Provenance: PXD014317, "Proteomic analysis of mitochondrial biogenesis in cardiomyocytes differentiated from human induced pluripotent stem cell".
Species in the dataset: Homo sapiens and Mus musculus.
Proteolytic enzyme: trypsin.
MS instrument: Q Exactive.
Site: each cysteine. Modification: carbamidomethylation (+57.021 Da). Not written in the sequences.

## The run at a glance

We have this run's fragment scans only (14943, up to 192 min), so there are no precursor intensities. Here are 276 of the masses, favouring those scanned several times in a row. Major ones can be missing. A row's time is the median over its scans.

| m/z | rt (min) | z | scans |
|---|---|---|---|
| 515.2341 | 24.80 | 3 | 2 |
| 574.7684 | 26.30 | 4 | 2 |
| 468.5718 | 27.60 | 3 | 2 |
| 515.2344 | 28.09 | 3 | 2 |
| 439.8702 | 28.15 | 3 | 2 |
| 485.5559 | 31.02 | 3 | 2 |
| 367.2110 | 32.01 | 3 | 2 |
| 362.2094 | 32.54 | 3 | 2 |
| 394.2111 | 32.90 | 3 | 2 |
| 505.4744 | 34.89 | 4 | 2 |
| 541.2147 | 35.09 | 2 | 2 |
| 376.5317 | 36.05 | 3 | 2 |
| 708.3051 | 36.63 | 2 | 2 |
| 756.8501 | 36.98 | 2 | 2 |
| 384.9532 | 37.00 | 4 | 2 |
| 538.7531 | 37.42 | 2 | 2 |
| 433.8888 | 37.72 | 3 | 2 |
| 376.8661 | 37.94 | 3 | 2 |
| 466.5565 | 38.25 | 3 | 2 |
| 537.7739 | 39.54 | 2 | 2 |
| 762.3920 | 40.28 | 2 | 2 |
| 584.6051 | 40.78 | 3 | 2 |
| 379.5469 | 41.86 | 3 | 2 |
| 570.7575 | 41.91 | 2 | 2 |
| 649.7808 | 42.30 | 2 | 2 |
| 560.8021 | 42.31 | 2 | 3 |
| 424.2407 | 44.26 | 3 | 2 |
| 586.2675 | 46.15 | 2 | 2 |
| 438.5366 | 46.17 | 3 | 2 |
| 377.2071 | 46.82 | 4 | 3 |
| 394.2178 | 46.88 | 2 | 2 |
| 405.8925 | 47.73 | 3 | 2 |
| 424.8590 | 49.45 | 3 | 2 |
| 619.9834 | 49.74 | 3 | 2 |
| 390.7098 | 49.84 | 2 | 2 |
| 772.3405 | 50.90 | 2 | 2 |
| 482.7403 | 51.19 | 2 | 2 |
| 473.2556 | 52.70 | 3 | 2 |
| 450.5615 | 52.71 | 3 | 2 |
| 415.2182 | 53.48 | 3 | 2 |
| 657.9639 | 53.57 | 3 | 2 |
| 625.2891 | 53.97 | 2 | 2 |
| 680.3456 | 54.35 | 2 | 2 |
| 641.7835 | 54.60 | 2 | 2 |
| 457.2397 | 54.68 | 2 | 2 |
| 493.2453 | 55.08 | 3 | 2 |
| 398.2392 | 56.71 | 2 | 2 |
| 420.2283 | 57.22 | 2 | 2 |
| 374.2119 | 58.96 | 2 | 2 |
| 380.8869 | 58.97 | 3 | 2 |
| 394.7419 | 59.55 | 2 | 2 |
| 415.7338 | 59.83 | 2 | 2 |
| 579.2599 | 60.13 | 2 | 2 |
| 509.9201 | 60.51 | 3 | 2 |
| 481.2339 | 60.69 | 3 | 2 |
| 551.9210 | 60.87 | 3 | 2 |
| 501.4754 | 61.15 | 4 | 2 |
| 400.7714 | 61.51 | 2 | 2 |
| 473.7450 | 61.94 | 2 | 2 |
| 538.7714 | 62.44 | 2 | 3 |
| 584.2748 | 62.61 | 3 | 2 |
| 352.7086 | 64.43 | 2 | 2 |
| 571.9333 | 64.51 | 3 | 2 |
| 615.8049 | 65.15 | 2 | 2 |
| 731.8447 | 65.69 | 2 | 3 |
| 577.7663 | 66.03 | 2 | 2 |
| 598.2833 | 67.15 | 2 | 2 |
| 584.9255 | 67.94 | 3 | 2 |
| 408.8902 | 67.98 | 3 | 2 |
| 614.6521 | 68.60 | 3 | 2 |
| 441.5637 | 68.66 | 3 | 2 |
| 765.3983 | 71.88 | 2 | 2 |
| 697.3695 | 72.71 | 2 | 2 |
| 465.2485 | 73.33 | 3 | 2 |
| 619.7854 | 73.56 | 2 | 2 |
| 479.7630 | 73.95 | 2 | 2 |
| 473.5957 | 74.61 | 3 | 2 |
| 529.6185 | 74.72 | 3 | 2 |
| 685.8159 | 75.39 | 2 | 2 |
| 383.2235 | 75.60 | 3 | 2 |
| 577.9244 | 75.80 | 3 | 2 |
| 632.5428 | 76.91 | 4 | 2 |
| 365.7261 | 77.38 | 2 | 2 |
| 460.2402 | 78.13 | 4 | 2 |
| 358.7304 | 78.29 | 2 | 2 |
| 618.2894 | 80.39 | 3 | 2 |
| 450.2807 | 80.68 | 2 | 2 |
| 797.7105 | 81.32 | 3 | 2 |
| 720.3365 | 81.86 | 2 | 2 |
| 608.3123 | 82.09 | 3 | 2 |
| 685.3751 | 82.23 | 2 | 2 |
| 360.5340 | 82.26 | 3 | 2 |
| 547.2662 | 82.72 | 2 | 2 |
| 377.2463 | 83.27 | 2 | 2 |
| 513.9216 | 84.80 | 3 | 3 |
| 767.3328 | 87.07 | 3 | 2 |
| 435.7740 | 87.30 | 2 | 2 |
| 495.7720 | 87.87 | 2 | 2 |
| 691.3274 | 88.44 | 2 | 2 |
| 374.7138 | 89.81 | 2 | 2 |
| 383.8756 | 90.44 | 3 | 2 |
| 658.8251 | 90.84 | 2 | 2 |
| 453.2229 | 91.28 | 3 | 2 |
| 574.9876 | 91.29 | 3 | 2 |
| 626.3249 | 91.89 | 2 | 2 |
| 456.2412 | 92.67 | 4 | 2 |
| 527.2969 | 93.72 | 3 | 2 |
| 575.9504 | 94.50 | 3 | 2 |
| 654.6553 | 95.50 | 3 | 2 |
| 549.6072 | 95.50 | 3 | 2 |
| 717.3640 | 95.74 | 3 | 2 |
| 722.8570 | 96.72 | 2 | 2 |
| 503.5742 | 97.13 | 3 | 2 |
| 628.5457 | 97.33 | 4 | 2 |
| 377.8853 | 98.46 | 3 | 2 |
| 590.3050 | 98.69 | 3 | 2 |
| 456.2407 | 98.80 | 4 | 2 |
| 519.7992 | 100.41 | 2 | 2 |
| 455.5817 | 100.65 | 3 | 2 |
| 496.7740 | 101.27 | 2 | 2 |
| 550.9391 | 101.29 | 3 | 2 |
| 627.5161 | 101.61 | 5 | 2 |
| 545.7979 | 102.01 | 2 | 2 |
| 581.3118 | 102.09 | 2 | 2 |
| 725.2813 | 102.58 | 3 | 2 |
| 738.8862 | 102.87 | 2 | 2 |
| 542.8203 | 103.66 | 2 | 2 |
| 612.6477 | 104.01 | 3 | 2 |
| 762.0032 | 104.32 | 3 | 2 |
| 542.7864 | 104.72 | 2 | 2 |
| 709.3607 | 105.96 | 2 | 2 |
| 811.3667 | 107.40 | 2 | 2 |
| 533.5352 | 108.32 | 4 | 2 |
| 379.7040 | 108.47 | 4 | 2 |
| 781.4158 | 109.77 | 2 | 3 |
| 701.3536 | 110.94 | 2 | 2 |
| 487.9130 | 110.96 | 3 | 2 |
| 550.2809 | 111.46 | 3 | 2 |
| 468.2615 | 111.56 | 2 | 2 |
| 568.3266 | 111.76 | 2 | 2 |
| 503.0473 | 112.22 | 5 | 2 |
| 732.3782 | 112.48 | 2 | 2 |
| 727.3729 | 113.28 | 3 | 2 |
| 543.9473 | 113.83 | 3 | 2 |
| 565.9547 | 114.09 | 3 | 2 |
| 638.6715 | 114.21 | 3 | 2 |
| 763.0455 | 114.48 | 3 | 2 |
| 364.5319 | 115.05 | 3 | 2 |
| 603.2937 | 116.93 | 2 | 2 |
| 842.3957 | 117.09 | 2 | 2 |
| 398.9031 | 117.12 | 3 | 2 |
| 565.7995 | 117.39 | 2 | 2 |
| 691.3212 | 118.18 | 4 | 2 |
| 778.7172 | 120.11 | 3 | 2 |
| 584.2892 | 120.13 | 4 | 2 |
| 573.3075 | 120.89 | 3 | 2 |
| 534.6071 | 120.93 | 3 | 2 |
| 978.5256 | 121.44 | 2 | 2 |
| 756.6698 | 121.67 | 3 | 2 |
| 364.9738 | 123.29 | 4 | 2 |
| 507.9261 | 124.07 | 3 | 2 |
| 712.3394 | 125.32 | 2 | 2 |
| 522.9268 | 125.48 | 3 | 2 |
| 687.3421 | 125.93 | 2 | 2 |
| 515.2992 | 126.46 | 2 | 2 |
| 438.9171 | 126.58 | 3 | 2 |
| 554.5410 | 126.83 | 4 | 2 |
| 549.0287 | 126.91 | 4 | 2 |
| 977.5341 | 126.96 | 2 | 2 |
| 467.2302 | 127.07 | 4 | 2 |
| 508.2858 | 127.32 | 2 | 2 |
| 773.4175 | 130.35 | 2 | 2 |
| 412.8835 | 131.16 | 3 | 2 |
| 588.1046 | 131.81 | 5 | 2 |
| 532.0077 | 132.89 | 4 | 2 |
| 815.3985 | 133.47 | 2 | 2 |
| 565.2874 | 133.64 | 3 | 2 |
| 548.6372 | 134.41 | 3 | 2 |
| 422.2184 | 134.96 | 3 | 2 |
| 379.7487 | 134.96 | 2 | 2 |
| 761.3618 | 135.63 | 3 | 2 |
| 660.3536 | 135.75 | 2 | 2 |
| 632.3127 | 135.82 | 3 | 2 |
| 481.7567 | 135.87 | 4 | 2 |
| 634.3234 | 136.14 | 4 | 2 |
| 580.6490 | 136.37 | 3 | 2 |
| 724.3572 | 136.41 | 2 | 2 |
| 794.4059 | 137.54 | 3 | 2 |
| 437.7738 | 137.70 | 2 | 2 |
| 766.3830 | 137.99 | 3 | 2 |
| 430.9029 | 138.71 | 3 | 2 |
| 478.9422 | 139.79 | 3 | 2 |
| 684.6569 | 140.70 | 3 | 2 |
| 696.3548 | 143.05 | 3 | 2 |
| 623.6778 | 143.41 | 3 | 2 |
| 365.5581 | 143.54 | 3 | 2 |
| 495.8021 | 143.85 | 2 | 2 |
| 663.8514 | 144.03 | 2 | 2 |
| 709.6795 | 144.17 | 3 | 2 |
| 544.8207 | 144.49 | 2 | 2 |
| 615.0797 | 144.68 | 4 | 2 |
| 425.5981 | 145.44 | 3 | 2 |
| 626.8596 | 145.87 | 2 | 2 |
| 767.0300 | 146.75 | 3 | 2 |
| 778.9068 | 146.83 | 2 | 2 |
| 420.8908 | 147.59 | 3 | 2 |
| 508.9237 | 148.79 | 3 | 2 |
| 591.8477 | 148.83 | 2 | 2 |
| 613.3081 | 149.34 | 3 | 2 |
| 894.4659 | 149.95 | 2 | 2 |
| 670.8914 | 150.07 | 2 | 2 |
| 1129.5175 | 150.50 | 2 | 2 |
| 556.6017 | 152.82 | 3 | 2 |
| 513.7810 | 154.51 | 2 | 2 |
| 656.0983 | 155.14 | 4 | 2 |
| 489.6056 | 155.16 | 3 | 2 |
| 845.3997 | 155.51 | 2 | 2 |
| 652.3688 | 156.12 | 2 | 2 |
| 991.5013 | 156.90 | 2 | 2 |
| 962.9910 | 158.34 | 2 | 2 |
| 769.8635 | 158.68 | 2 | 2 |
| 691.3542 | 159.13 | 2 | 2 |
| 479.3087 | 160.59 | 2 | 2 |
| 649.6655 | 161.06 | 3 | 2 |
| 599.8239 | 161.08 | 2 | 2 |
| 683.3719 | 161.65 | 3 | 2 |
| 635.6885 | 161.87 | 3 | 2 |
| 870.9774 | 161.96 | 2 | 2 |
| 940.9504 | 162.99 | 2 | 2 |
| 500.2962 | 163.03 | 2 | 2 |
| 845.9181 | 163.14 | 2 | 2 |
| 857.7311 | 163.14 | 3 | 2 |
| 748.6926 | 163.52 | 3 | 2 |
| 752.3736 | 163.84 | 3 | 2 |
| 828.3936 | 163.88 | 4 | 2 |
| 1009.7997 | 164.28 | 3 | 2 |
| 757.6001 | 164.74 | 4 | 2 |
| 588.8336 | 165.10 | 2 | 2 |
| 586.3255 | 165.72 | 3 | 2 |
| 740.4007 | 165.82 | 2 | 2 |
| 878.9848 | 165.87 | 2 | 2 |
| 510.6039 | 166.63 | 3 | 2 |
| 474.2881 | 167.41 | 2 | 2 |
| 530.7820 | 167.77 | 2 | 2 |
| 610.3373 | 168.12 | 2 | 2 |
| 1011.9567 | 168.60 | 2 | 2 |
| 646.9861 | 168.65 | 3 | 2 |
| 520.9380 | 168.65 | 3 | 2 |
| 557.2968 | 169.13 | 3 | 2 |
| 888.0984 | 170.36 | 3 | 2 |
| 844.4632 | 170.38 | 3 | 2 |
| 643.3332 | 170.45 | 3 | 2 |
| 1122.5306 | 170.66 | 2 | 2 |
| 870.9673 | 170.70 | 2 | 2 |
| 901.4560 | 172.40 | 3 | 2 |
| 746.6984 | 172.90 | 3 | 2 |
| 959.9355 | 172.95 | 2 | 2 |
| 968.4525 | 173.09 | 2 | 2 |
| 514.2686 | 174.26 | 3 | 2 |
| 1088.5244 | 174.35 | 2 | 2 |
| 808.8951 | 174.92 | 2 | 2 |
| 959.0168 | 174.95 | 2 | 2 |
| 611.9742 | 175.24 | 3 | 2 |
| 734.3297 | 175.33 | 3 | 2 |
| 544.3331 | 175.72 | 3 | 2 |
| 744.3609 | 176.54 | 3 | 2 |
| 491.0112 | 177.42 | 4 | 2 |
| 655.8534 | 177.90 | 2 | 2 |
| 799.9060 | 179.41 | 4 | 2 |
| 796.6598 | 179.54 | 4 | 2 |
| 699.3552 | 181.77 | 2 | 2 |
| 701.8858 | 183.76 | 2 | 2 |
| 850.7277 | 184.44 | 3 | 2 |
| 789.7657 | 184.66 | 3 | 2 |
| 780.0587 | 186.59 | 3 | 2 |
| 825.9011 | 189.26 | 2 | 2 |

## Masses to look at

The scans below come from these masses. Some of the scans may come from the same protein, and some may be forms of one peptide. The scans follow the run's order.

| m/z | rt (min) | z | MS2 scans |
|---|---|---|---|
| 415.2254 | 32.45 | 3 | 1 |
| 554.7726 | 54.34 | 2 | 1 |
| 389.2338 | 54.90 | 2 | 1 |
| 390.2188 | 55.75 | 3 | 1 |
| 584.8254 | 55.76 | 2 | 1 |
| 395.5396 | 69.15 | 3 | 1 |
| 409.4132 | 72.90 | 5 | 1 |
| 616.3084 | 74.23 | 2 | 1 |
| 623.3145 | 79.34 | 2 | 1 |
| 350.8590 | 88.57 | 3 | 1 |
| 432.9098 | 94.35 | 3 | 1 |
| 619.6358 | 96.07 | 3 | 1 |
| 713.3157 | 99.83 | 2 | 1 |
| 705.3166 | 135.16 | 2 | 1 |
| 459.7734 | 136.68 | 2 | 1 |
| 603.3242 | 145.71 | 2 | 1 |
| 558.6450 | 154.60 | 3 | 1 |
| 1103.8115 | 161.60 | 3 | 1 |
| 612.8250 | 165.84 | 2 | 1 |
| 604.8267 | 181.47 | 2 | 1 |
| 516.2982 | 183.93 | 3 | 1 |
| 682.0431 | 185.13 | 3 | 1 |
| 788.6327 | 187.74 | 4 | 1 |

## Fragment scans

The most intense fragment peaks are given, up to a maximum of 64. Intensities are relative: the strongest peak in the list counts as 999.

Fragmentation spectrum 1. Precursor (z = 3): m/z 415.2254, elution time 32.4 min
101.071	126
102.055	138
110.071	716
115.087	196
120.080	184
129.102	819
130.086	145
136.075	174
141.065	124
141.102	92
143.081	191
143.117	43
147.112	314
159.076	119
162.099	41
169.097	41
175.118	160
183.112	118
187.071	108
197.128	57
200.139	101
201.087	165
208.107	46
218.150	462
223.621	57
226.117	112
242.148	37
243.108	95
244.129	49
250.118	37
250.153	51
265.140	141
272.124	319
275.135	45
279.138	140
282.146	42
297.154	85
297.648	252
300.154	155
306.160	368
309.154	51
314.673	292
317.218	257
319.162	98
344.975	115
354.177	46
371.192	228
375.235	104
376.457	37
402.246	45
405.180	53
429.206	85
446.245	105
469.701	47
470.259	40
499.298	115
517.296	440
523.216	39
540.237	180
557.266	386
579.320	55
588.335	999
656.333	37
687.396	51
First choice: ADKNQVAAEVAK
Assignment confidence: 0.99
Other possibilities: none found
Annotated peaks: 147.112 -> y_1+, 218.150 -> y_2+, 317.218 -> y_3+, 517.296 -> y_5+, 588.335 -> y_6+, 687.396 -> y_7+, 187.071 -> b_2+, 429.206 -> b_4+, 557.266 -> b_5+, 279.138 -> b_5++, 656.333 -> b_6+, 129.102 -> y_1-H2O+, 130.086 -> y_1-NH3+, 200.139 -> y_2-H2O+, 297.154 -> b_3-H2O+, 540.237 -> b_5-NH3+, 159.076 -> a_2+, 242.148 -> internal VAA, 272.124 -> internal AAE, 282.146 -> internal AEV-H2O, 300.154 -> internal AEV, 371.192 -> internal VAAE, 101.071 -> Imm-Q, 102.055 -> Imm-E

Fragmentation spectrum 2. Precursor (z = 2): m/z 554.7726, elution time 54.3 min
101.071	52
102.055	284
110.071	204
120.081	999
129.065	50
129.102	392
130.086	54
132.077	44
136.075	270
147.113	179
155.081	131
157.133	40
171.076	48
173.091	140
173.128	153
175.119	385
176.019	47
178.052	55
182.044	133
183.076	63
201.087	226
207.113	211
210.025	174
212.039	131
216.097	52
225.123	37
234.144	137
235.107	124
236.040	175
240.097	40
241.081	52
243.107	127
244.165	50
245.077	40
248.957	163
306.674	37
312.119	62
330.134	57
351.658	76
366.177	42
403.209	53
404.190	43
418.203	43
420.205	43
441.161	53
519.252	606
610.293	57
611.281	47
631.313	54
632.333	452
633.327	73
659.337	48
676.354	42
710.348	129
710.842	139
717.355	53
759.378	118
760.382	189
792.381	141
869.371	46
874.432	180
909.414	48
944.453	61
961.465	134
First choice: FSNQITNER
Assignment confidence: 0.99
Other possibilities: none found
Annotated peaks: 175.119 -> y_1+, 418.203 -> y_3+, 519.252 -> y_4+, 632.333 -> y_5+, 760.382 -> y_6+, 874.432 -> y_7+, 961.465 -> y_8+, 235.107 -> b_2+, 944.453 -> y_8-NH3+, 207.113 -> a_2+, 101.071 -> Imm-Q, 102.055 -> Imm-E, 120.081 -> Imm-F

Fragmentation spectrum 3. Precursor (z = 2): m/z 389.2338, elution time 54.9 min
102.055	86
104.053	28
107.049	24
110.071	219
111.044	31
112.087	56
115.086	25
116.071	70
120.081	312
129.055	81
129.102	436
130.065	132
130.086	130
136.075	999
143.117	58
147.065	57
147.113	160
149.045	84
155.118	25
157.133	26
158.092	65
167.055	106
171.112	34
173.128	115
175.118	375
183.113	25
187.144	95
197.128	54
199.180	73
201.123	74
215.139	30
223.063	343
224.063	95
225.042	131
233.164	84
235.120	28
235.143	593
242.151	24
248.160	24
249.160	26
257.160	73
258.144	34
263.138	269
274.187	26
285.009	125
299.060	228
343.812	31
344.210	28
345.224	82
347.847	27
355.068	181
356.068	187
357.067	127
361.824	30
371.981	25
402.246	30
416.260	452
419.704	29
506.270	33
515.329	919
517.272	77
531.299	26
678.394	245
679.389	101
First choice: VYVAAVR
Assignment confidence: 0.99
Other possibilities: none found
Annotated peaks: 175.118 -> y_1+, 274.187 -> y_2+, 345.224 -> y_3+, 416.260 -> y_4+, 515.329 -> y_5+, 678.394 -> y_6+, 263.138 -> b_2+, 158.092 -> y_1-NH3+, 257.160 -> y_2-NH3+, 235.143 -> a_2+, 143.117 -> internal VA-CO, 171.112 -> internal VA, 242.151 -> internal VAA, 112.087 -> Imm-R-NH3, 136.075 -> Imm-Y

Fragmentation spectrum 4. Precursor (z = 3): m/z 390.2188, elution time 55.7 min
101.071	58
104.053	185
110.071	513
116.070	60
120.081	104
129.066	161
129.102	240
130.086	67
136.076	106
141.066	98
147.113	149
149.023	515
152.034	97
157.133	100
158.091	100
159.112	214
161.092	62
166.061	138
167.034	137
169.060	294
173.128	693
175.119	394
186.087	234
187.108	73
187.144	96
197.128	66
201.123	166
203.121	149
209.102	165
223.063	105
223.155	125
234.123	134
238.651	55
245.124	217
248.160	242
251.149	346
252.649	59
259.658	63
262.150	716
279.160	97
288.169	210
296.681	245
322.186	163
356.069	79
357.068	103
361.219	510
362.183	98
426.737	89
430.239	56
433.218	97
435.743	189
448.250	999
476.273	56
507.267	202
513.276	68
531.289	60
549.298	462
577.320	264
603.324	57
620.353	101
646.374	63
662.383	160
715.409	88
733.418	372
First choice: GQLHALTSVSR
Assignment confidence: 0.99
Other possibilities: none found
Annotated peaks: 175.119 -> y_1+, 262.150 -> y_2+, 361.219 -> y_3+, 448.250 -> y_4+, 549.298 -> y_5+, 662.383 -> y_6+, 733.418 -> y_7+, 435.743 -> y_8++, 186.087 -> b_2+, 507.267 -> b_5+, 620.353 -> b_6+, 245.124 -> y_2-NH3+, 430.239 -> y_4-H2O+, 531.289 -> y_5-H2O+, 715.409 -> y_7-H2O+, 426.737 -> y_8-H2O++, 169.060 -> b_2-NH3+, 603.324 -> b_6-NH3+, 158.091 -> a_2+, 159.112 -> internal SV-CO, 187.108 -> internal SV, 209.102 -> internal HA, 223.155 -> internal LH-CO, 251.149 -> internal LH, 322.186 -> internal LHA, 101.071 -> Imm-Q, 110.071 -> Imm-H

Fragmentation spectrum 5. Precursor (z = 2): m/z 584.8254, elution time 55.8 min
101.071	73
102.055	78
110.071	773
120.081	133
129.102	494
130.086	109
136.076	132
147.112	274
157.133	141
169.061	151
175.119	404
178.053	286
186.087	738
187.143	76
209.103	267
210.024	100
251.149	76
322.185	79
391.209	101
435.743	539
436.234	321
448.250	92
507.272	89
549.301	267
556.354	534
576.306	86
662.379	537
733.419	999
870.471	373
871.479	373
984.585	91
Same neutral mass as scan 4, in a different charge state and at about the same time. Shared peaks include scan 4's b_2+, b_5+, y_1+, y_4+, y_5+, y_6+, y_7+ and y_8++.
First choice: GQLHALTSVSR
Assignment confidence: 0.99
Other possibilities: none found
Annotated peaks: 175.119 -> y_1+, 448.250 -> y_4+, 549.301 -> y_5+, 662.379 -> y_6+, 733.419 -> y_7+, 870.471 -> y_8+, 435.743 -> y_8++, 186.087 -> b_2+, 436.234 -> b_4+, 507.272 -> b_5+, 169.061 -> b_2-NH3+, 576.306 -> precursor-NH3++, 209.103 -> internal HA, 251.149 -> internal LH, 322.185 -> internal LHA, 101.071 -> Imm-Q, 110.071 -> Imm-H, 871.479 -> y_8+ M+1

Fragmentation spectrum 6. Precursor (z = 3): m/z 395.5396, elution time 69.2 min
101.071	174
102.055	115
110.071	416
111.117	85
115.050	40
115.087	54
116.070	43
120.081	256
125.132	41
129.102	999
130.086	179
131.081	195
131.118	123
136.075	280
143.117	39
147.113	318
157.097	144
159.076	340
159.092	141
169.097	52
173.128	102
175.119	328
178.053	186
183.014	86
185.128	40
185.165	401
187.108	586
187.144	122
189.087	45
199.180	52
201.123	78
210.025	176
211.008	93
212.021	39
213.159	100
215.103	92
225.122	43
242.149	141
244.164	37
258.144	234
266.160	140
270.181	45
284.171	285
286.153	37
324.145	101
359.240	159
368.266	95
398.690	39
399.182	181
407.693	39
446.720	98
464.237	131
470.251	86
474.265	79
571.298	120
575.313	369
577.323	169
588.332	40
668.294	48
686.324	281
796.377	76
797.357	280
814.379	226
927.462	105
First choice: TGVIQDTWHK
Assignment confidence: 0.99
Other possibilities: none found
Annotated peaks: 147.113 -> y_1+, 284.171 -> y_2+, 470.251 -> y_3+, 571.298 -> y_4+, 286.153 -> y_4++, 686.324 -> y_5+, 814.379 -> y_6+, 407.693 -> y_6++, 927.462 -> y_7+, 464.237 -> y_7++, 159.076 -> b_2+, 258.144 -> b_3+, 129.102 -> y_1-H2O+, 130.086 -> y_1-NH3+, 266.160 -> y_2-H2O+, 796.377 -> y_6-H2O+, 797.357 -> y_6-NH3+, 398.690 -> y_6-H2O++, 399.182 -> y_6-NH3++, 131.081 -> a_2+, 270.181 -> internal GVI, 101.071 -> Imm-Q, 110.071 -> Imm-H, 159.092 -> Imm-W

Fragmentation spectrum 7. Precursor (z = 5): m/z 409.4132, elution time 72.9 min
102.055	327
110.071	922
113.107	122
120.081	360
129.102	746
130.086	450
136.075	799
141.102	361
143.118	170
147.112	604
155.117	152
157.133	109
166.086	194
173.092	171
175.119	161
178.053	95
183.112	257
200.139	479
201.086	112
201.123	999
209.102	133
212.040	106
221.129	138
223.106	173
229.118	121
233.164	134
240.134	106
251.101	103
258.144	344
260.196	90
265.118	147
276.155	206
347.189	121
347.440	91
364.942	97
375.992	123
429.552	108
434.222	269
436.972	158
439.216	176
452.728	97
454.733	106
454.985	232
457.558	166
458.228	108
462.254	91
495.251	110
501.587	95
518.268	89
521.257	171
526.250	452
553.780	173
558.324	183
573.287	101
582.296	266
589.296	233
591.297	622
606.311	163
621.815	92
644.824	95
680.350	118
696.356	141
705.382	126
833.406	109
First choice: NLASRPYSLHAHGLSYEK
Assignment confidence: 0.99
Other possibilities: none found
Annotated peaks: 147.112 -> y_1+, 276.155 -> y_2+, 439.216 -> y_3+, 526.250 -> y_4+, 696.356 -> y_6+, 833.406 -> y_7+, 452.728 -> y_8++, 521.257 -> y_9++, 582.296 -> y_15+++, 129.102 -> y_1-H2O+, 130.086 -> y_1-NH3+, 258.144 -> y_2-H2O+, 200.139 -> a_2+, 102.055 -> Imm-E, 110.071 -> Imm-H, 136.075 -> Imm-Y

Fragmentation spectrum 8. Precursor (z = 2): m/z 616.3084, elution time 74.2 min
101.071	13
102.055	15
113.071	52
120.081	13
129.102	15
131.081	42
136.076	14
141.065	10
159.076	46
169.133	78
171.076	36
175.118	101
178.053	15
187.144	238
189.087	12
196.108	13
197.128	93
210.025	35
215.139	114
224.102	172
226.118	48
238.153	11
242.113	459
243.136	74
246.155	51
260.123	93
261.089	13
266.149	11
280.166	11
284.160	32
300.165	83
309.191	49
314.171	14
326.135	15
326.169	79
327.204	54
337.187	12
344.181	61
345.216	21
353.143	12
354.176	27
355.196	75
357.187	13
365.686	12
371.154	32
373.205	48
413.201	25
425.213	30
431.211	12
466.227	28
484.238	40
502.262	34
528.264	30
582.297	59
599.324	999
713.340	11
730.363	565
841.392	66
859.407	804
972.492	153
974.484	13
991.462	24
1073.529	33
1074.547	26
First choice: ASTIEMPQQAR
Assignment confidence: 0.99
Other possibilities: none found
Annotated peaks: 175.118 -> y_1+, 246.155 -> y_2+, 599.324 -> y_5+, 300.165 -> y_5++, 730.363 -> y_6+, 365.686 -> y_6++, 859.407 -> y_7+, 972.492 -> y_8+, 1073.529 -> y_9+, 159.076 -> b_2+, 260.123 -> b_3+, 373.205 -> b_4+, 357.187 -> y_3-NH3+, 582.297 -> y_5-NH3+, 713.340 -> y_6-NH3+, 528.264 -> y_9-H2O++, 141.065 -> b_2-H2O+, 242.113 -> b_3-H2O+, 355.196 -> b_4-H2O+, 484.238 -> b_5-H2O+, 131.081 -> a_2+, 171.076 -> internal ST-H2O, 187.144 -> internal TI-CO, 189.087 -> internal ST, 197.128 -> internal TI-H2O, 215.139 -> internal TI, 226.118 -> internal PQ, 261.089 -> internal EM, 326.169 -> internal TIE-H2O, 344.181 -> internal TIE, 354.176 -> internal PQQ, 425.213 -> internal PQQA, 431.211 -> internal STIE, 101.071 -> Imm-Q, 102.055 -> Imm-E

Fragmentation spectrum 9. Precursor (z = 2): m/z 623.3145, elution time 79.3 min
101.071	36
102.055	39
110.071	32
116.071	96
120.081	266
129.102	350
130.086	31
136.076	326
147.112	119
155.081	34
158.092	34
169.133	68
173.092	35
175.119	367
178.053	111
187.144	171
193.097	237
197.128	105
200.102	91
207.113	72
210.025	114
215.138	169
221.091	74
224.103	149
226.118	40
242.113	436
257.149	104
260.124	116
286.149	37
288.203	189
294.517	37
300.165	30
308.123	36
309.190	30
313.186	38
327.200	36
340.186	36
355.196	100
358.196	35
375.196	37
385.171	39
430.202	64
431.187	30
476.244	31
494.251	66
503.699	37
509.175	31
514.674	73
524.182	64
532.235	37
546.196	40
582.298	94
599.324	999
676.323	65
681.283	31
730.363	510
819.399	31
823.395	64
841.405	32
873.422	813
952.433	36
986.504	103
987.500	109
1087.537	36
Compared with scan 8, the neutral mass is about 14.01 Da heavier. Recurring here: scan 8's b_3+, y_1+, y_5+, y_5++ and y_6+. Moved by the same mass: scan 8's y_7+ to 873.422, y_8+ to 986.504.
First choice: ASTIE[Methyl]MPQQAR
Assignment confidence: 0.90
Other possibilities: none found
Annotated peaks: 175.119 -> y_1+, 599.324 -> y_5+, 300.165 -> y_5++, 730.363 -> y_6+, 873.422 -> y_7+, 986.504 -> y_8+, 260.124 -> b_3+, 158.092 -> y_1-NH3+, 582.298 -> y_5-NH3+, 242.113 -> b_3-H2O+, 355.196 -> b_4-H2O+, 187.144 -> internal TI-CO, 197.128 -> internal TI-H2O, 200.102 -> internal QA, 215.138 -> internal TI, 226.118 -> internal PQ, 257.149 -> internal IE[Methyl], 340.186 -> internal TIE[Methyl]-H2O, 358.196 -> internal TIE[Methyl], 101.071 -> Imm-Q, 987.500 -> y_8+ M+1

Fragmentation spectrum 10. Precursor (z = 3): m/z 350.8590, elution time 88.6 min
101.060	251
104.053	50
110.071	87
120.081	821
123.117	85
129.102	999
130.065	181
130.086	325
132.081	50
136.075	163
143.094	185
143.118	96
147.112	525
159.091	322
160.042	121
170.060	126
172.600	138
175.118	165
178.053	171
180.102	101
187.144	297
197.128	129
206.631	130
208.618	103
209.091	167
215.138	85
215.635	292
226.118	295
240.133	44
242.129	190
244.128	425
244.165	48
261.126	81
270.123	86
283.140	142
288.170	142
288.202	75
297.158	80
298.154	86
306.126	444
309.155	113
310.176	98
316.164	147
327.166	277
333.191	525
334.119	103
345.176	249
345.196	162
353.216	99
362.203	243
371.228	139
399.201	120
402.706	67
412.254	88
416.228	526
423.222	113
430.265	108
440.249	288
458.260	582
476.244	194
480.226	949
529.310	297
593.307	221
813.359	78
First choice: DKTIIM[Oxidation]WK
Assignment confidence: 0.99
Other possibilities: none found
Annotated peaks: 147.112 -> y_1+, 333.191 -> y_2+, 480.226 -> y_3+, 593.307 -> y_4+, 297.158 -> y_4++, 244.128 -> b_2+, 345.176 -> b_3+, 458.260 -> b_4+, 129.102 -> y_1-H2O+, 130.086 -> y_1-NH3+, 316.164 -> y_2-NH3+, 416.228 -> y_3-CH4SO+, 529.310 -> y_4-CH4SO+, 226.118 -> b_2-H2O+, 327.166 -> b_3-H2O+, 440.249 -> b_4-H2O+, 430.265 -> a_4+, 104.053 -> Imm-M, 159.091 -> Imm-W

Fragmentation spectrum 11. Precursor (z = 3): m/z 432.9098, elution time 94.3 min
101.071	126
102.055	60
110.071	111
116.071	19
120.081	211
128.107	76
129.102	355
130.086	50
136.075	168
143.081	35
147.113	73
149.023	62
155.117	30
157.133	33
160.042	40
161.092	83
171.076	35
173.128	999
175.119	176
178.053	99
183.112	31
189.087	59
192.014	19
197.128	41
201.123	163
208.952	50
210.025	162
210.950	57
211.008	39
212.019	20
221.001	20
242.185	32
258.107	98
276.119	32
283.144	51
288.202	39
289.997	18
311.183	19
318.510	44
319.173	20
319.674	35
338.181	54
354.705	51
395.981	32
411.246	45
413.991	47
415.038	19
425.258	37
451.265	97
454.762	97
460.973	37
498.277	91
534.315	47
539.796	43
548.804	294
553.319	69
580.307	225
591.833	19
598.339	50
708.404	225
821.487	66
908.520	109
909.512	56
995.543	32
First choice: TVTSSLKELYR
Assignment confidence: 0.99
Other possibilities: none found
Annotated peaks: 175.119 -> y_1+, 338.181 -> y_2+, 451.265 -> y_3+, 580.307 -> y_4+, 708.404 -> y_5+, 354.705 -> y_5++, 821.487 -> y_6+, 411.246 -> y_6++, 908.520 -> y_7+, 454.762 -> y_7++, 995.543 -> y_8+, 498.277 -> y_8++, 548.804 -> y_9++, 598.339 -> y_10++, 201.123 -> b_2+, 539.796 -> y_9-H2O++, 183.112 -> b_2-H2O+, 173.128 -> a_2+, 161.092 -> internal TS-CO, 171.076 -> internal TS-H2O, 189.087 -> internal TS, 242.185 -> internal LK, 258.107 -> internal TSS-H2O, 276.119 -> internal TSS, 102.055 -> Imm-E, 136.075 -> Imm-Y

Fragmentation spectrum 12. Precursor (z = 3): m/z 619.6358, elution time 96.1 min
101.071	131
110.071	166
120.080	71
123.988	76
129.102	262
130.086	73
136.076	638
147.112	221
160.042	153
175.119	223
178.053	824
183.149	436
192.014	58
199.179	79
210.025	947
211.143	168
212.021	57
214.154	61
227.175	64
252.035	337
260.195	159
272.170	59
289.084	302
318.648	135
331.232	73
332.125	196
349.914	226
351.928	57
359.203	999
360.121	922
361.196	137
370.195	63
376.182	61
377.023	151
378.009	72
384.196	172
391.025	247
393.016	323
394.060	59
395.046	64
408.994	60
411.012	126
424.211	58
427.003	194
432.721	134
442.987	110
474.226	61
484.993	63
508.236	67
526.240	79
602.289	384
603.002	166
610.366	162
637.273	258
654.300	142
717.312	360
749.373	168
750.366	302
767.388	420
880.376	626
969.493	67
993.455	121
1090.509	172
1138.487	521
First choice: QLM[Oxidation]HQLPIYDQDPSR
Assignment confidence: 0.99
Other possibilities: none found
Annotated peaks: 175.119 -> y_1+, 359.203 -> y_3+, 474.226 -> y_4+, 602.289 -> y_5+, 717.312 -> y_6+, 880.376 -> y_7+, 993.455 -> y_8+, 1090.509 -> y_9+, 526.240 -> b_4+, 654.300 -> b_5+, 767.388 -> b_6+, 384.196 -> b_6++, 432.721 -> b_7++, 508.236 -> b_4-H2O+, 637.273 -> b_5-NH3+, 318.648 -> b_5-H2O++, 749.373 -> b_6-H2O+, 750.366 -> b_6-NH3+, 424.211 -> b_7-NH3++, 101.071 -> a_1+, 214.154 -> a_2+, 361.196 -> a_3+, 183.149 -> internal LP-CO, 211.143 -> internal LP, 110.071 -> Imm-H, 136.076 -> Imm-Y

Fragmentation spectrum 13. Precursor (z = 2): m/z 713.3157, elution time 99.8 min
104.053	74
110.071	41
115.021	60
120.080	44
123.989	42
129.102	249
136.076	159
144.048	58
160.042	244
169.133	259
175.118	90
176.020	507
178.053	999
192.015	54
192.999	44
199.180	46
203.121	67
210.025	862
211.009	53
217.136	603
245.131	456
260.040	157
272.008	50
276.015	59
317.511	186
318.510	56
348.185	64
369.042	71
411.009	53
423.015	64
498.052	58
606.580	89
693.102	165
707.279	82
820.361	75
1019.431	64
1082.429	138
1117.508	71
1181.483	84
First choice: IMVDM[Oxidation]LDEDGSGK
Assignment confidence: 0.90
Other possibilities: none found
Annotated peaks: 348.185 -> y_4+, 707.279 -> y_7+, 820.361 -> y_8+, 1082.429 -> y_10+, 1181.483 -> y_11+, 245.131 -> b_2+, 129.102 -> y_1-H2O+, 217.136 -> a_2+, 104.053 -> Imm-M

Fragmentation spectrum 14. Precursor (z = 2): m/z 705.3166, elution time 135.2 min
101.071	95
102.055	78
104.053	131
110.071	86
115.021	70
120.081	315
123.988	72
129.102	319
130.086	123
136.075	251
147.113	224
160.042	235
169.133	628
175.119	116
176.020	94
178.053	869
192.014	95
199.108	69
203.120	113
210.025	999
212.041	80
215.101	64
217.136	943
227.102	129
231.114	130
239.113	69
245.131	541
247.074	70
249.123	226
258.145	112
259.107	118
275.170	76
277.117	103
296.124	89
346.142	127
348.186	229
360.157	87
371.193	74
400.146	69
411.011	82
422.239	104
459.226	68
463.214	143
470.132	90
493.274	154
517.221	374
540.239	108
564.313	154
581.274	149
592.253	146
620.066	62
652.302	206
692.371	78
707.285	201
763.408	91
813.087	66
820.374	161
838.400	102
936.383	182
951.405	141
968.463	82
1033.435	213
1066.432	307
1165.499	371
Against scan 13, the neutral mass is about 16.00 Da lighter. Shared peaks include that scan's b_2+, y_4+ and y_7+. Moved by the same mass: that scan's y_10+ to 1066.432, y_11+ to 1165.499.
First choice: IMVDMLDEDGSGK
Assignment confidence: 0.99
Other possibilities: none found
Annotated peaks: 147.113 -> y_1+, 348.186 -> y_4+, 463.214 -> y_5+, 592.253 -> y_6+, 707.285 -> y_7+, 951.405 -> y_9+, 1066.432 -> y_10+, 1165.499 -> y_11+, 245.131 -> b_2+, 459.226 -> b_4+, 129.102 -> y_1-H2O+, 130.086 -> y_1-NH3+, 217.136 -> a_2+, 346.142 -> internal MVD, 360.157 -> internal DML, 102.055 -> Imm-E, 104.053 -> Imm-M

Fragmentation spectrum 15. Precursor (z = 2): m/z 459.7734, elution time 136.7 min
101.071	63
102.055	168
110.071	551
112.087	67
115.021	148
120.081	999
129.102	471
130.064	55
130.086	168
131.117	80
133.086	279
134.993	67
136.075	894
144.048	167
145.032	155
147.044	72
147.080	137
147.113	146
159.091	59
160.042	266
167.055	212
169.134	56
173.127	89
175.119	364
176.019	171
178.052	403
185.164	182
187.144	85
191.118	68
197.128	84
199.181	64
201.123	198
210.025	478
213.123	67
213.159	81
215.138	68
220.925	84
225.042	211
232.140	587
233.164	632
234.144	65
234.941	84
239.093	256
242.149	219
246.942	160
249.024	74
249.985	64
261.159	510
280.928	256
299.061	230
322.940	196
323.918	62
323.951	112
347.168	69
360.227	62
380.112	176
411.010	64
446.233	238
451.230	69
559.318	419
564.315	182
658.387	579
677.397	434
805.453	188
First choice: LFVLVDGR
Assignment confidence: 0.99
Other possibilities: none found
Annotated peaks: 175.119 -> y_1+, 232.140 -> y_2+, 347.168 -> y_3+, 446.233 -> y_4+, 559.318 -> y_5+, 658.387 -> y_6+, 805.453 -> y_7+, 261.159 -> b_2+, 360.227 -> b_3+, 233.164 -> a_2+, 112.087 -> Imm-R-NH3, 120.081 -> Imm-F

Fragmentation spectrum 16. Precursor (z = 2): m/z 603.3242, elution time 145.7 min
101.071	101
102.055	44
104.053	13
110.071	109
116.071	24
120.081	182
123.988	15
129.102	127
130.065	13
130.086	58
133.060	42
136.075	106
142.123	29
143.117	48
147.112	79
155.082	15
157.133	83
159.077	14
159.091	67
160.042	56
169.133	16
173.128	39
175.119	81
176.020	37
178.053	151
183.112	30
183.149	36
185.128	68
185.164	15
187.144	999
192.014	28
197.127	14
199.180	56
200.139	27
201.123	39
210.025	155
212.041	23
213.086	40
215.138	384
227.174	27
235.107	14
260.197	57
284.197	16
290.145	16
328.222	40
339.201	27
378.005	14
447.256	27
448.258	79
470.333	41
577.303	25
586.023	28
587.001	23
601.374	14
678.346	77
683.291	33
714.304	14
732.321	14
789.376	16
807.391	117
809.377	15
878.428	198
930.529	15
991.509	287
First choice: TILAETEGMLK
Assignment confidence: 0.99
Other possibilities: none found
Annotated peaks: 147.112 -> y_1+, 260.197 -> y_2+, 448.258 -> y_4+, 577.303 -> y_5+, 678.346 -> y_6+, 807.391 -> y_7+, 878.428 -> y_8+, 991.509 -> y_9+, 215.138 -> b_2+, 328.222 -> b_3+, 129.102 -> y_1-H2O+, 130.086 -> y_1-NH3+, 789.376 -> y_7-H2O+, 197.127 -> b_2-H2O+, 187.144 -> a_2+, 157.133 -> internal LA-CO, 185.128 -> internal LA, 199.180 -> internal IL-CO, 227.174 -> internal IL, 102.055 -> Imm-E, 104.053 -> Imm-M

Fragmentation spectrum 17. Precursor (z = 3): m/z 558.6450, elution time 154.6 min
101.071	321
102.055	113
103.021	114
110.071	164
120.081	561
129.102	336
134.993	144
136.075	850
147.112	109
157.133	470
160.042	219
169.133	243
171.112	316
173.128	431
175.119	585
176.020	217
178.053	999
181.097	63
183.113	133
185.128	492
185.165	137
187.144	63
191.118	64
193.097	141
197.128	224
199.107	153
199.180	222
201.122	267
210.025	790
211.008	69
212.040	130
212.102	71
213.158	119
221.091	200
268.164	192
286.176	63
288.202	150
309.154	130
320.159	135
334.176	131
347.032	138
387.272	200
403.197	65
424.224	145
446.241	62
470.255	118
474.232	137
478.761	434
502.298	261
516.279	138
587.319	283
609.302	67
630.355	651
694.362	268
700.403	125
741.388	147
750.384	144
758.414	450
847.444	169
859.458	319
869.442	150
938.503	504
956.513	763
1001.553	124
First choice: IATVGYLPTQQDVLR
Assignment confidence: 0.99
Other possibilities: none found
Annotated peaks: 175.119 -> y_1+, 288.202 -> y_2+, 387.272 -> y_3+, 502.298 -> y_4+, 630.355 -> y_5+, 758.414 -> y_6+, 859.458 -> y_7+, 956.513 -> y_8+, 478.761 -> y_8++, 185.128 -> b_2+, 286.176 -> b_3+, 741.388 -> y_6-NH3+, 938.503 -> y_8-H2O+, 268.164 -> b_3-H2O+, 587.319 -> b_6-H2O+, 700.403 -> b_7-H2O+, 157.133 -> a_2+, 171.112 -> internal PT-CO, 173.128 -> internal TV-CO, 181.097 -> internal PT-H2O, 183.113 -> internal TV-H2O, 185.165 -> internal VL-CO, 193.097 -> internal GY-CO, 199.107 -> internal PT, 201.122 -> internal TV, 213.158 -> internal VL, 221.091 -> internal GY, 320.159 -> internal VGY, 334.176 -> internal GYL, 101.071 -> Imm-Q, 136.075 -> Imm-Y

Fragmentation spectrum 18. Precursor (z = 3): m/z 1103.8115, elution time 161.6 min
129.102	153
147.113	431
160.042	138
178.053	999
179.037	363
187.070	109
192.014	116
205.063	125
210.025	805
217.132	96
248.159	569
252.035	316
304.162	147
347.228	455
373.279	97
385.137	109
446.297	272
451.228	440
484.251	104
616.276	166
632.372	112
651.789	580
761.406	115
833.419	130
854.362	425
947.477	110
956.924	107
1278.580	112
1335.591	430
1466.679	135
First choice: M[Oxidation]GPFVERGPDEAIEDGEEGSEDDAEWVVTK
Assignment confidence: 0.90
Other possibilities: none found
Annotated peaks: 147.113 -> y_1+, 248.159 -> y_2+, 347.228 -> y_3+, 446.297 -> y_4+, 632.372 -> y_5+, 761.406 -> y_6+, 947.477 -> y_8+, 1278.580 -> y_11+, 1335.591 -> y_12+, 205.063 -> b_2+, 616.276 -> b_11++, 651.789 -> b_12++, 129.102 -> y_1-H2O+, 484.251 -> b_5-CH4SO+, 187.070 -> internal GE

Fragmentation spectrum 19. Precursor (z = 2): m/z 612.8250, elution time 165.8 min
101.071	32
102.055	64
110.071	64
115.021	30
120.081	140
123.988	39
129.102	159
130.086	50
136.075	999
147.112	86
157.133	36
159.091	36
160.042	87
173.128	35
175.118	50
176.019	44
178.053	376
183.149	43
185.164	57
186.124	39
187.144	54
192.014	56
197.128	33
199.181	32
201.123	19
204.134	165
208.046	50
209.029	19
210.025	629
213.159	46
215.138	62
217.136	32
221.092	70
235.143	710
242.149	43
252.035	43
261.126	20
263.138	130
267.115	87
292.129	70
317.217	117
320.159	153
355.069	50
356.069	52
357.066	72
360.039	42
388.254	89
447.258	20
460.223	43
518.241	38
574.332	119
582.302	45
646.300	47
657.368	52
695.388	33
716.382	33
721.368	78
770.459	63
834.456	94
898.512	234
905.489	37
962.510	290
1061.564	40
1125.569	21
First choice: VYGALM[Oxidation]WALGK
Assignment confidence: 0.99
Other possibilities: none found
Annotated peaks: 147.112 -> y_1+, 204.134 -> y_2+, 317.217 -> y_3+, 388.254 -> y_4+, 574.332 -> y_5+, 721.368 -> y_6+, 834.456 -> y_7+, 905.489 -> y_8+, 962.510 -> y_9+, 1125.569 -> y_10+, 263.138 -> b_2+, 320.159 -> b_3+, 129.102 -> y_1-H2O+, 130.086 -> y_1-NH3+, 186.124 -> y_2-H2O+, 657.368 -> y_6-CH4SO+, 770.459 -> y_7-CH4SO+, 898.512 -> y_9-CH4SO+, 235.143 -> a_2+, 221.092 -> internal YG, 242.149 -> internal GAL, 261.126 -> internal LM[Oxidation], 292.129 -> internal YGA, 518.241 -> internal ALM[Oxidation]W, 136.075 -> Imm-Y, 159.091 -> Imm-W

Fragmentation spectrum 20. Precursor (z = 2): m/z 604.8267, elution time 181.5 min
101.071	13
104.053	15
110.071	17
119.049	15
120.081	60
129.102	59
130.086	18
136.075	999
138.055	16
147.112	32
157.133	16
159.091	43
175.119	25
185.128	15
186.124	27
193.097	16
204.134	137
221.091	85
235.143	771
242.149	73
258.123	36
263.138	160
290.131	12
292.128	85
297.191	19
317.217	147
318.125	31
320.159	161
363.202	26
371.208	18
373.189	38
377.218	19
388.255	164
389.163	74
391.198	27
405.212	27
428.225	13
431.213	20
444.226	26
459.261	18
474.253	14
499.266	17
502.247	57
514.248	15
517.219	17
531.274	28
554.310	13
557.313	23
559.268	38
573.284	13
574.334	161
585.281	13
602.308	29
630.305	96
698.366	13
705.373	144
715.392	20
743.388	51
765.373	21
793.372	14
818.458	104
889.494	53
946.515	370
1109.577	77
Relative to scan 19, this peptide measures about 16.00 Da lighter. The peaks in common include scan 19's b_2+, b_3+, y_1+, y_2+, y_3+, y_4+ and y_5+. Shifted by that mass: that scan's y_6+ to 705.373, y_7+ to 818.458, y_8+ to 889.494, y_9+ to 946.515, y_10+ to 1109.577.
First choice: VYGALMWALGK
Assignment confidence: 0.99
Other possibilities: none found
Annotated peaks: 147.112 -> y_1+, 204.134 -> y_2+, 317.217 -> y_3+, 388.255 -> y_4+, 574.334 -> y_5+, 705.373 -> y_6+, 818.458 -> y_7+, 889.494 -> y_8+, 946.515 -> y_9+, 1109.577 -> y_10+, 263.138 -> b_2+, 320.159 -> b_3+, 391.198 -> b_4+, 129.102 -> y_1-H2O+, 130.086 -> y_1-NH3+, 186.124 -> y_2-H2O+, 373.189 -> b_4-H2O+, 235.143 -> a_2+, 363.202 -> a_4+, 157.133 -> internal AL-CO, 185.128 -> internal AL, 193.097 -> internal YG-CO, 221.091 -> internal YG, 242.149 -> internal GAL, 258.123 -> internal WA, 290.131 -> internal MW-CO, 292.128 -> internal YGA, 318.125 -> internal MW, 371.208 -> internal WAL, 389.163 -> internal MWA, 405.212 -> internal YGAL, 428.225 -> internal WALG, 431.213 -> internal LMW, 502.247 -> internal ALMW, 104.053 -> Imm-M, 136.075 -> Imm-Y, 159.091 -> Imm-W

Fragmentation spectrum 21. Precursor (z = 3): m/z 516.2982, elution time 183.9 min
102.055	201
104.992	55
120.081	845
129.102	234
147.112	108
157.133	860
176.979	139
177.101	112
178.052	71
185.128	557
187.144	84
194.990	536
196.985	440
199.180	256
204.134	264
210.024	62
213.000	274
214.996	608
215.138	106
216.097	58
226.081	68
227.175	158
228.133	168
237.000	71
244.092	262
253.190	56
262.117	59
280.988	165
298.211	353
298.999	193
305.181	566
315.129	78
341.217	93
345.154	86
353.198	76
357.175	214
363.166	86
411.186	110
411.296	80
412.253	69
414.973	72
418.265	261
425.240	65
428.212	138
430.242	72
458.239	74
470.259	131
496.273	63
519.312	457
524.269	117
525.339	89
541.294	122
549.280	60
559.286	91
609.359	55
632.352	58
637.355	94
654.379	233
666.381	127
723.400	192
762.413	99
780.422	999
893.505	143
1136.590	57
First choice: ALLLNELGGFTITGK
Assignment confidence: 0.50
Other possibilities: ALLLNELGGFTLTGK, 0.50
Mass alone cannot separate the I and L versions.
Annotated peaks (best match): 147.112 -> y_1+, 204.134 -> y_2+, 305.181 -> y_3+, 418.265 -> y_4+, 519.312 -> y_5+, 666.381 -> y_6+, 723.400 -> y_7+, 780.422 -> y_8+, 893.505 -> y_9+, 1136.590 -> y_11+, 185.128 -> b_2+, 298.211 -> b_3+, 411.296 -> b_4+, 525.339 -> b_5+, 654.379 -> b_6+, 129.102 -> y_1-H2O+, 353.198 -> y_7-H2O++, 762.413 -> y_8-H2O+, 637.355 -> b_6-NH3+, 157.133 -> a_2+, 187.144 -> internal TI-CO, 199.180 -> internal LL-CO, 215.138 -> internal TI, 216.097 -> internal NE-CO, 226.081 -> internal NE-H2O, 227.175 -> internal LL, 228.133 -> internal LN, 244.092 -> internal NE, 262.117 -> internal GGF, 341.217 -> internal LLN, 357.175 -> internal LNE, 363.166 -> internal GGFT, 470.259 -> internal LLNE, 102.055 -> Imm-E, 120.081 -> Imm-F

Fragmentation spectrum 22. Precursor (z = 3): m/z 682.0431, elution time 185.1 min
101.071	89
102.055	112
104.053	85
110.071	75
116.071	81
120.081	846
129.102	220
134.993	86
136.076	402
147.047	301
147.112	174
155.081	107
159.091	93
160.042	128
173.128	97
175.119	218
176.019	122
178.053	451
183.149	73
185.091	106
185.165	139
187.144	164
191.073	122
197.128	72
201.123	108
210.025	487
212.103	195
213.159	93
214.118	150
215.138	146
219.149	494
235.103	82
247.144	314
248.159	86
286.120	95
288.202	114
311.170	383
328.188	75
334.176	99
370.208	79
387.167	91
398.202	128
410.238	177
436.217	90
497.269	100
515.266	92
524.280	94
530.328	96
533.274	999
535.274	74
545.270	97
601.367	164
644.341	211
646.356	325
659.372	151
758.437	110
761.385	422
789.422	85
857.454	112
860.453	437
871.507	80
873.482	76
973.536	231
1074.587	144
First choice: VFSPNVVNLTLVDLPGMTK
Assignment confidence: 0.99
Other possibilities: none found
Annotated peaks: 147.112 -> y_1+, 248.159 -> y_2+, 436.217 -> y_4+, 533.274 -> y_5+, 646.356 -> y_6+, 761.385 -> y_7+, 860.453 -> y_8+, 973.536 -> y_9+, 1074.587 -> y_10+, 247.144 -> b_2+, 334.176 -> b_3+, 545.270 -> b_5+, 644.341 -> b_6+, 857.454 -> b_8+, 129.102 -> y_1-H2O+, 116.071 -> y_2-NH3++, 515.266 -> y_5-H2O+, 219.149 -> a_2+, 155.081 -> internal PG, 185.091 -> internal SP, 185.165 -> internal LV-CO, 187.144 -> internal LT-CO, 197.128 -> internal LT-H2O, 212.103 -> internal PN, 213.159 -> internal LV, 214.118 -> internal NV, 215.138 -> internal LT, 286.120 -> internal PGM, 311.170 -> internal PNV, 328.188 -> internal LVD, 387.167 -> internal PGMT, 398.202 -> internal SPNV, 410.238 -> internal PNVV, 524.280 -> internal PNVVN, 104.053 -> Imm-M, 120.081 -> Imm-F

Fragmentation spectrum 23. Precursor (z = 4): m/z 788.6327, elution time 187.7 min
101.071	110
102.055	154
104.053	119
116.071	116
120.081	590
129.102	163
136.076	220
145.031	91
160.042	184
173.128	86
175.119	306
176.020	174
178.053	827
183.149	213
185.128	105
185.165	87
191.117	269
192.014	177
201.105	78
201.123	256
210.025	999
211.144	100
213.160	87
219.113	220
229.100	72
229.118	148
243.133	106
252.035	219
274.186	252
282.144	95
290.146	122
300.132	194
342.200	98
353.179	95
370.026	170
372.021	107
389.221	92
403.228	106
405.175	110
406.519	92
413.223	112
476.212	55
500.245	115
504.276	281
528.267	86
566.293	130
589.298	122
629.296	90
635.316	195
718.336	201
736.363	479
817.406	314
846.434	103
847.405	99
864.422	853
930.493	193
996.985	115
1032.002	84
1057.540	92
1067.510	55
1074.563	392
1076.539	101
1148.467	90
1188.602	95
First choice: AFADALEVIPM[Oxidation]ALSENSGMNPIQTMTEVR
Assignment confidence: 0.50
Other possibilities: AFADALEVIPMALSENSGM[Oxidation]NPIQTMTEVR, 0.45
Too few site-determining ions to place the modification firmly.
Annotated peaks (best match): 175.119 -> y_1+, 274.186 -> y_2+, 403.228 -> y_3+, 504.276 -> y_4+, 635.316 -> y_5+, 736.363 -> y_6+, 864.422 -> y_7+, 1074.563 -> y_9+, 1188.602 -> y_10+, 219.113 -> b_2+, 290.146 -> b_3+, 405.175 -> b_4+, 476.212 -> b_5+, 589.298 -> b_6+, 718.336 -> b_7+, 817.406 -> b_8+, 930.493 -> b_9+, 847.405 -> y_7-NH3+, 1057.540 -> y_9-NH3+, 201.105 -> b_2-H2O+, 191.117 -> a_2+, 173.128 -> internal LS-CO, 183.149 -> internal IP-CO, 185.128 -> internal AL, 185.165 -> internal VI-CO, 201.123 -> internal LS, 211.144 -> internal IP, 213.160 -> internal VI, 229.118 -> internal EV, 243.133 -> internal LE, 342.200 -> internal LEV, 101.071 -> Imm-Q, 102.055 -> Imm-E, 104.053 -> Imm-M, 120.081 -> Imm-F

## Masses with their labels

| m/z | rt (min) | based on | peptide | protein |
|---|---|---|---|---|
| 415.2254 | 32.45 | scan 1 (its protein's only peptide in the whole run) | ADKNQVAAEVAK | Mars1 (rests on one peptide) |
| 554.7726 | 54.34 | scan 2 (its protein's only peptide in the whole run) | FSNQITNER | NRAP (rests on one peptide) |
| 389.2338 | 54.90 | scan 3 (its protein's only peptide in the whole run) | VYVAAVR | WDR75 (or a close relative) (rests on one peptide) |
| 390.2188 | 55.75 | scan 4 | GQLHALTSVSR | Xirp1 |
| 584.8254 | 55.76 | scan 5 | GQLHALTSVSR | Xirp1 |
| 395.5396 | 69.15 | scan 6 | TGVIQDTWHK | Rrbp1 |
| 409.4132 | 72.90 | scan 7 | NLASRPYSLHAHGLSYEK | F5 |
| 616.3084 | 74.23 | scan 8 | ASTIEMPQQAR | Pln |
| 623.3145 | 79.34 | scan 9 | ASTIE[Methyl]MPQQAR | Pln |
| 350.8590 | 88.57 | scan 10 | DKTIIM[Oxidation]WK | Rack1 |
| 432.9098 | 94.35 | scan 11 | TVTSSLKELYR | Ehd2 |
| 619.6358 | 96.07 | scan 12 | QLM[Oxidation]HQLPIYDQDPSR | Lmcd1 |
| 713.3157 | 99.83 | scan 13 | IMVDM[Oxidation]LDEDGSGK | Capn2 |
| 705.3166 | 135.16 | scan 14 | IMVDMLDEDGSGK | Capn2 |
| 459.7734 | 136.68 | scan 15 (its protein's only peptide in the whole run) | LFVLVDGR | Rin3 (rests on one peptide) |
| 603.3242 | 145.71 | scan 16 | TILAETEGMLK | Rrbp1 |
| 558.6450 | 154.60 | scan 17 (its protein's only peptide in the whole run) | IATVGYLPTQQDVLR | Gna11 (rests on one peptide) |
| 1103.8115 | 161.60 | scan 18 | M[Oxidation]GPFVERGPDEAIEDGEEGSEDDAEWVVTK | Ehd2 |
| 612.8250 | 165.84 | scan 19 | VYGALM[Oxidation]WALGK | Ehd2 |
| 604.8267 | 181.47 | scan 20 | VYGALMWALGK | Ehd2 |
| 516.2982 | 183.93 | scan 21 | ALLLNELGGFTITGK (I or L uncertain) | SLC8A1 |
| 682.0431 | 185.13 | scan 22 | VFSPNVVNLTLVDLPGMTK | Dnm1l |
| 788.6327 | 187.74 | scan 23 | AFADALEVIPM[Oxidation]ALSENSGMNPIQTMTEVR (site uncertain) | Cct5 |

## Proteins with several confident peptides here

- Scans 6 and 16: 2 peptides of Ribosome-binding protein 1 (Rrbp1, Q99PL5). These scans cover residues 881-890 and 1332-1342 of its 1605 residues.
- Scans 11, 18, 19 and 20: 3 peptides of EH domain-containing protein 2 (Ehd2, Q8BH64). These scans cover residues 20-30, 232-242 and 419-448 of its 543 residues.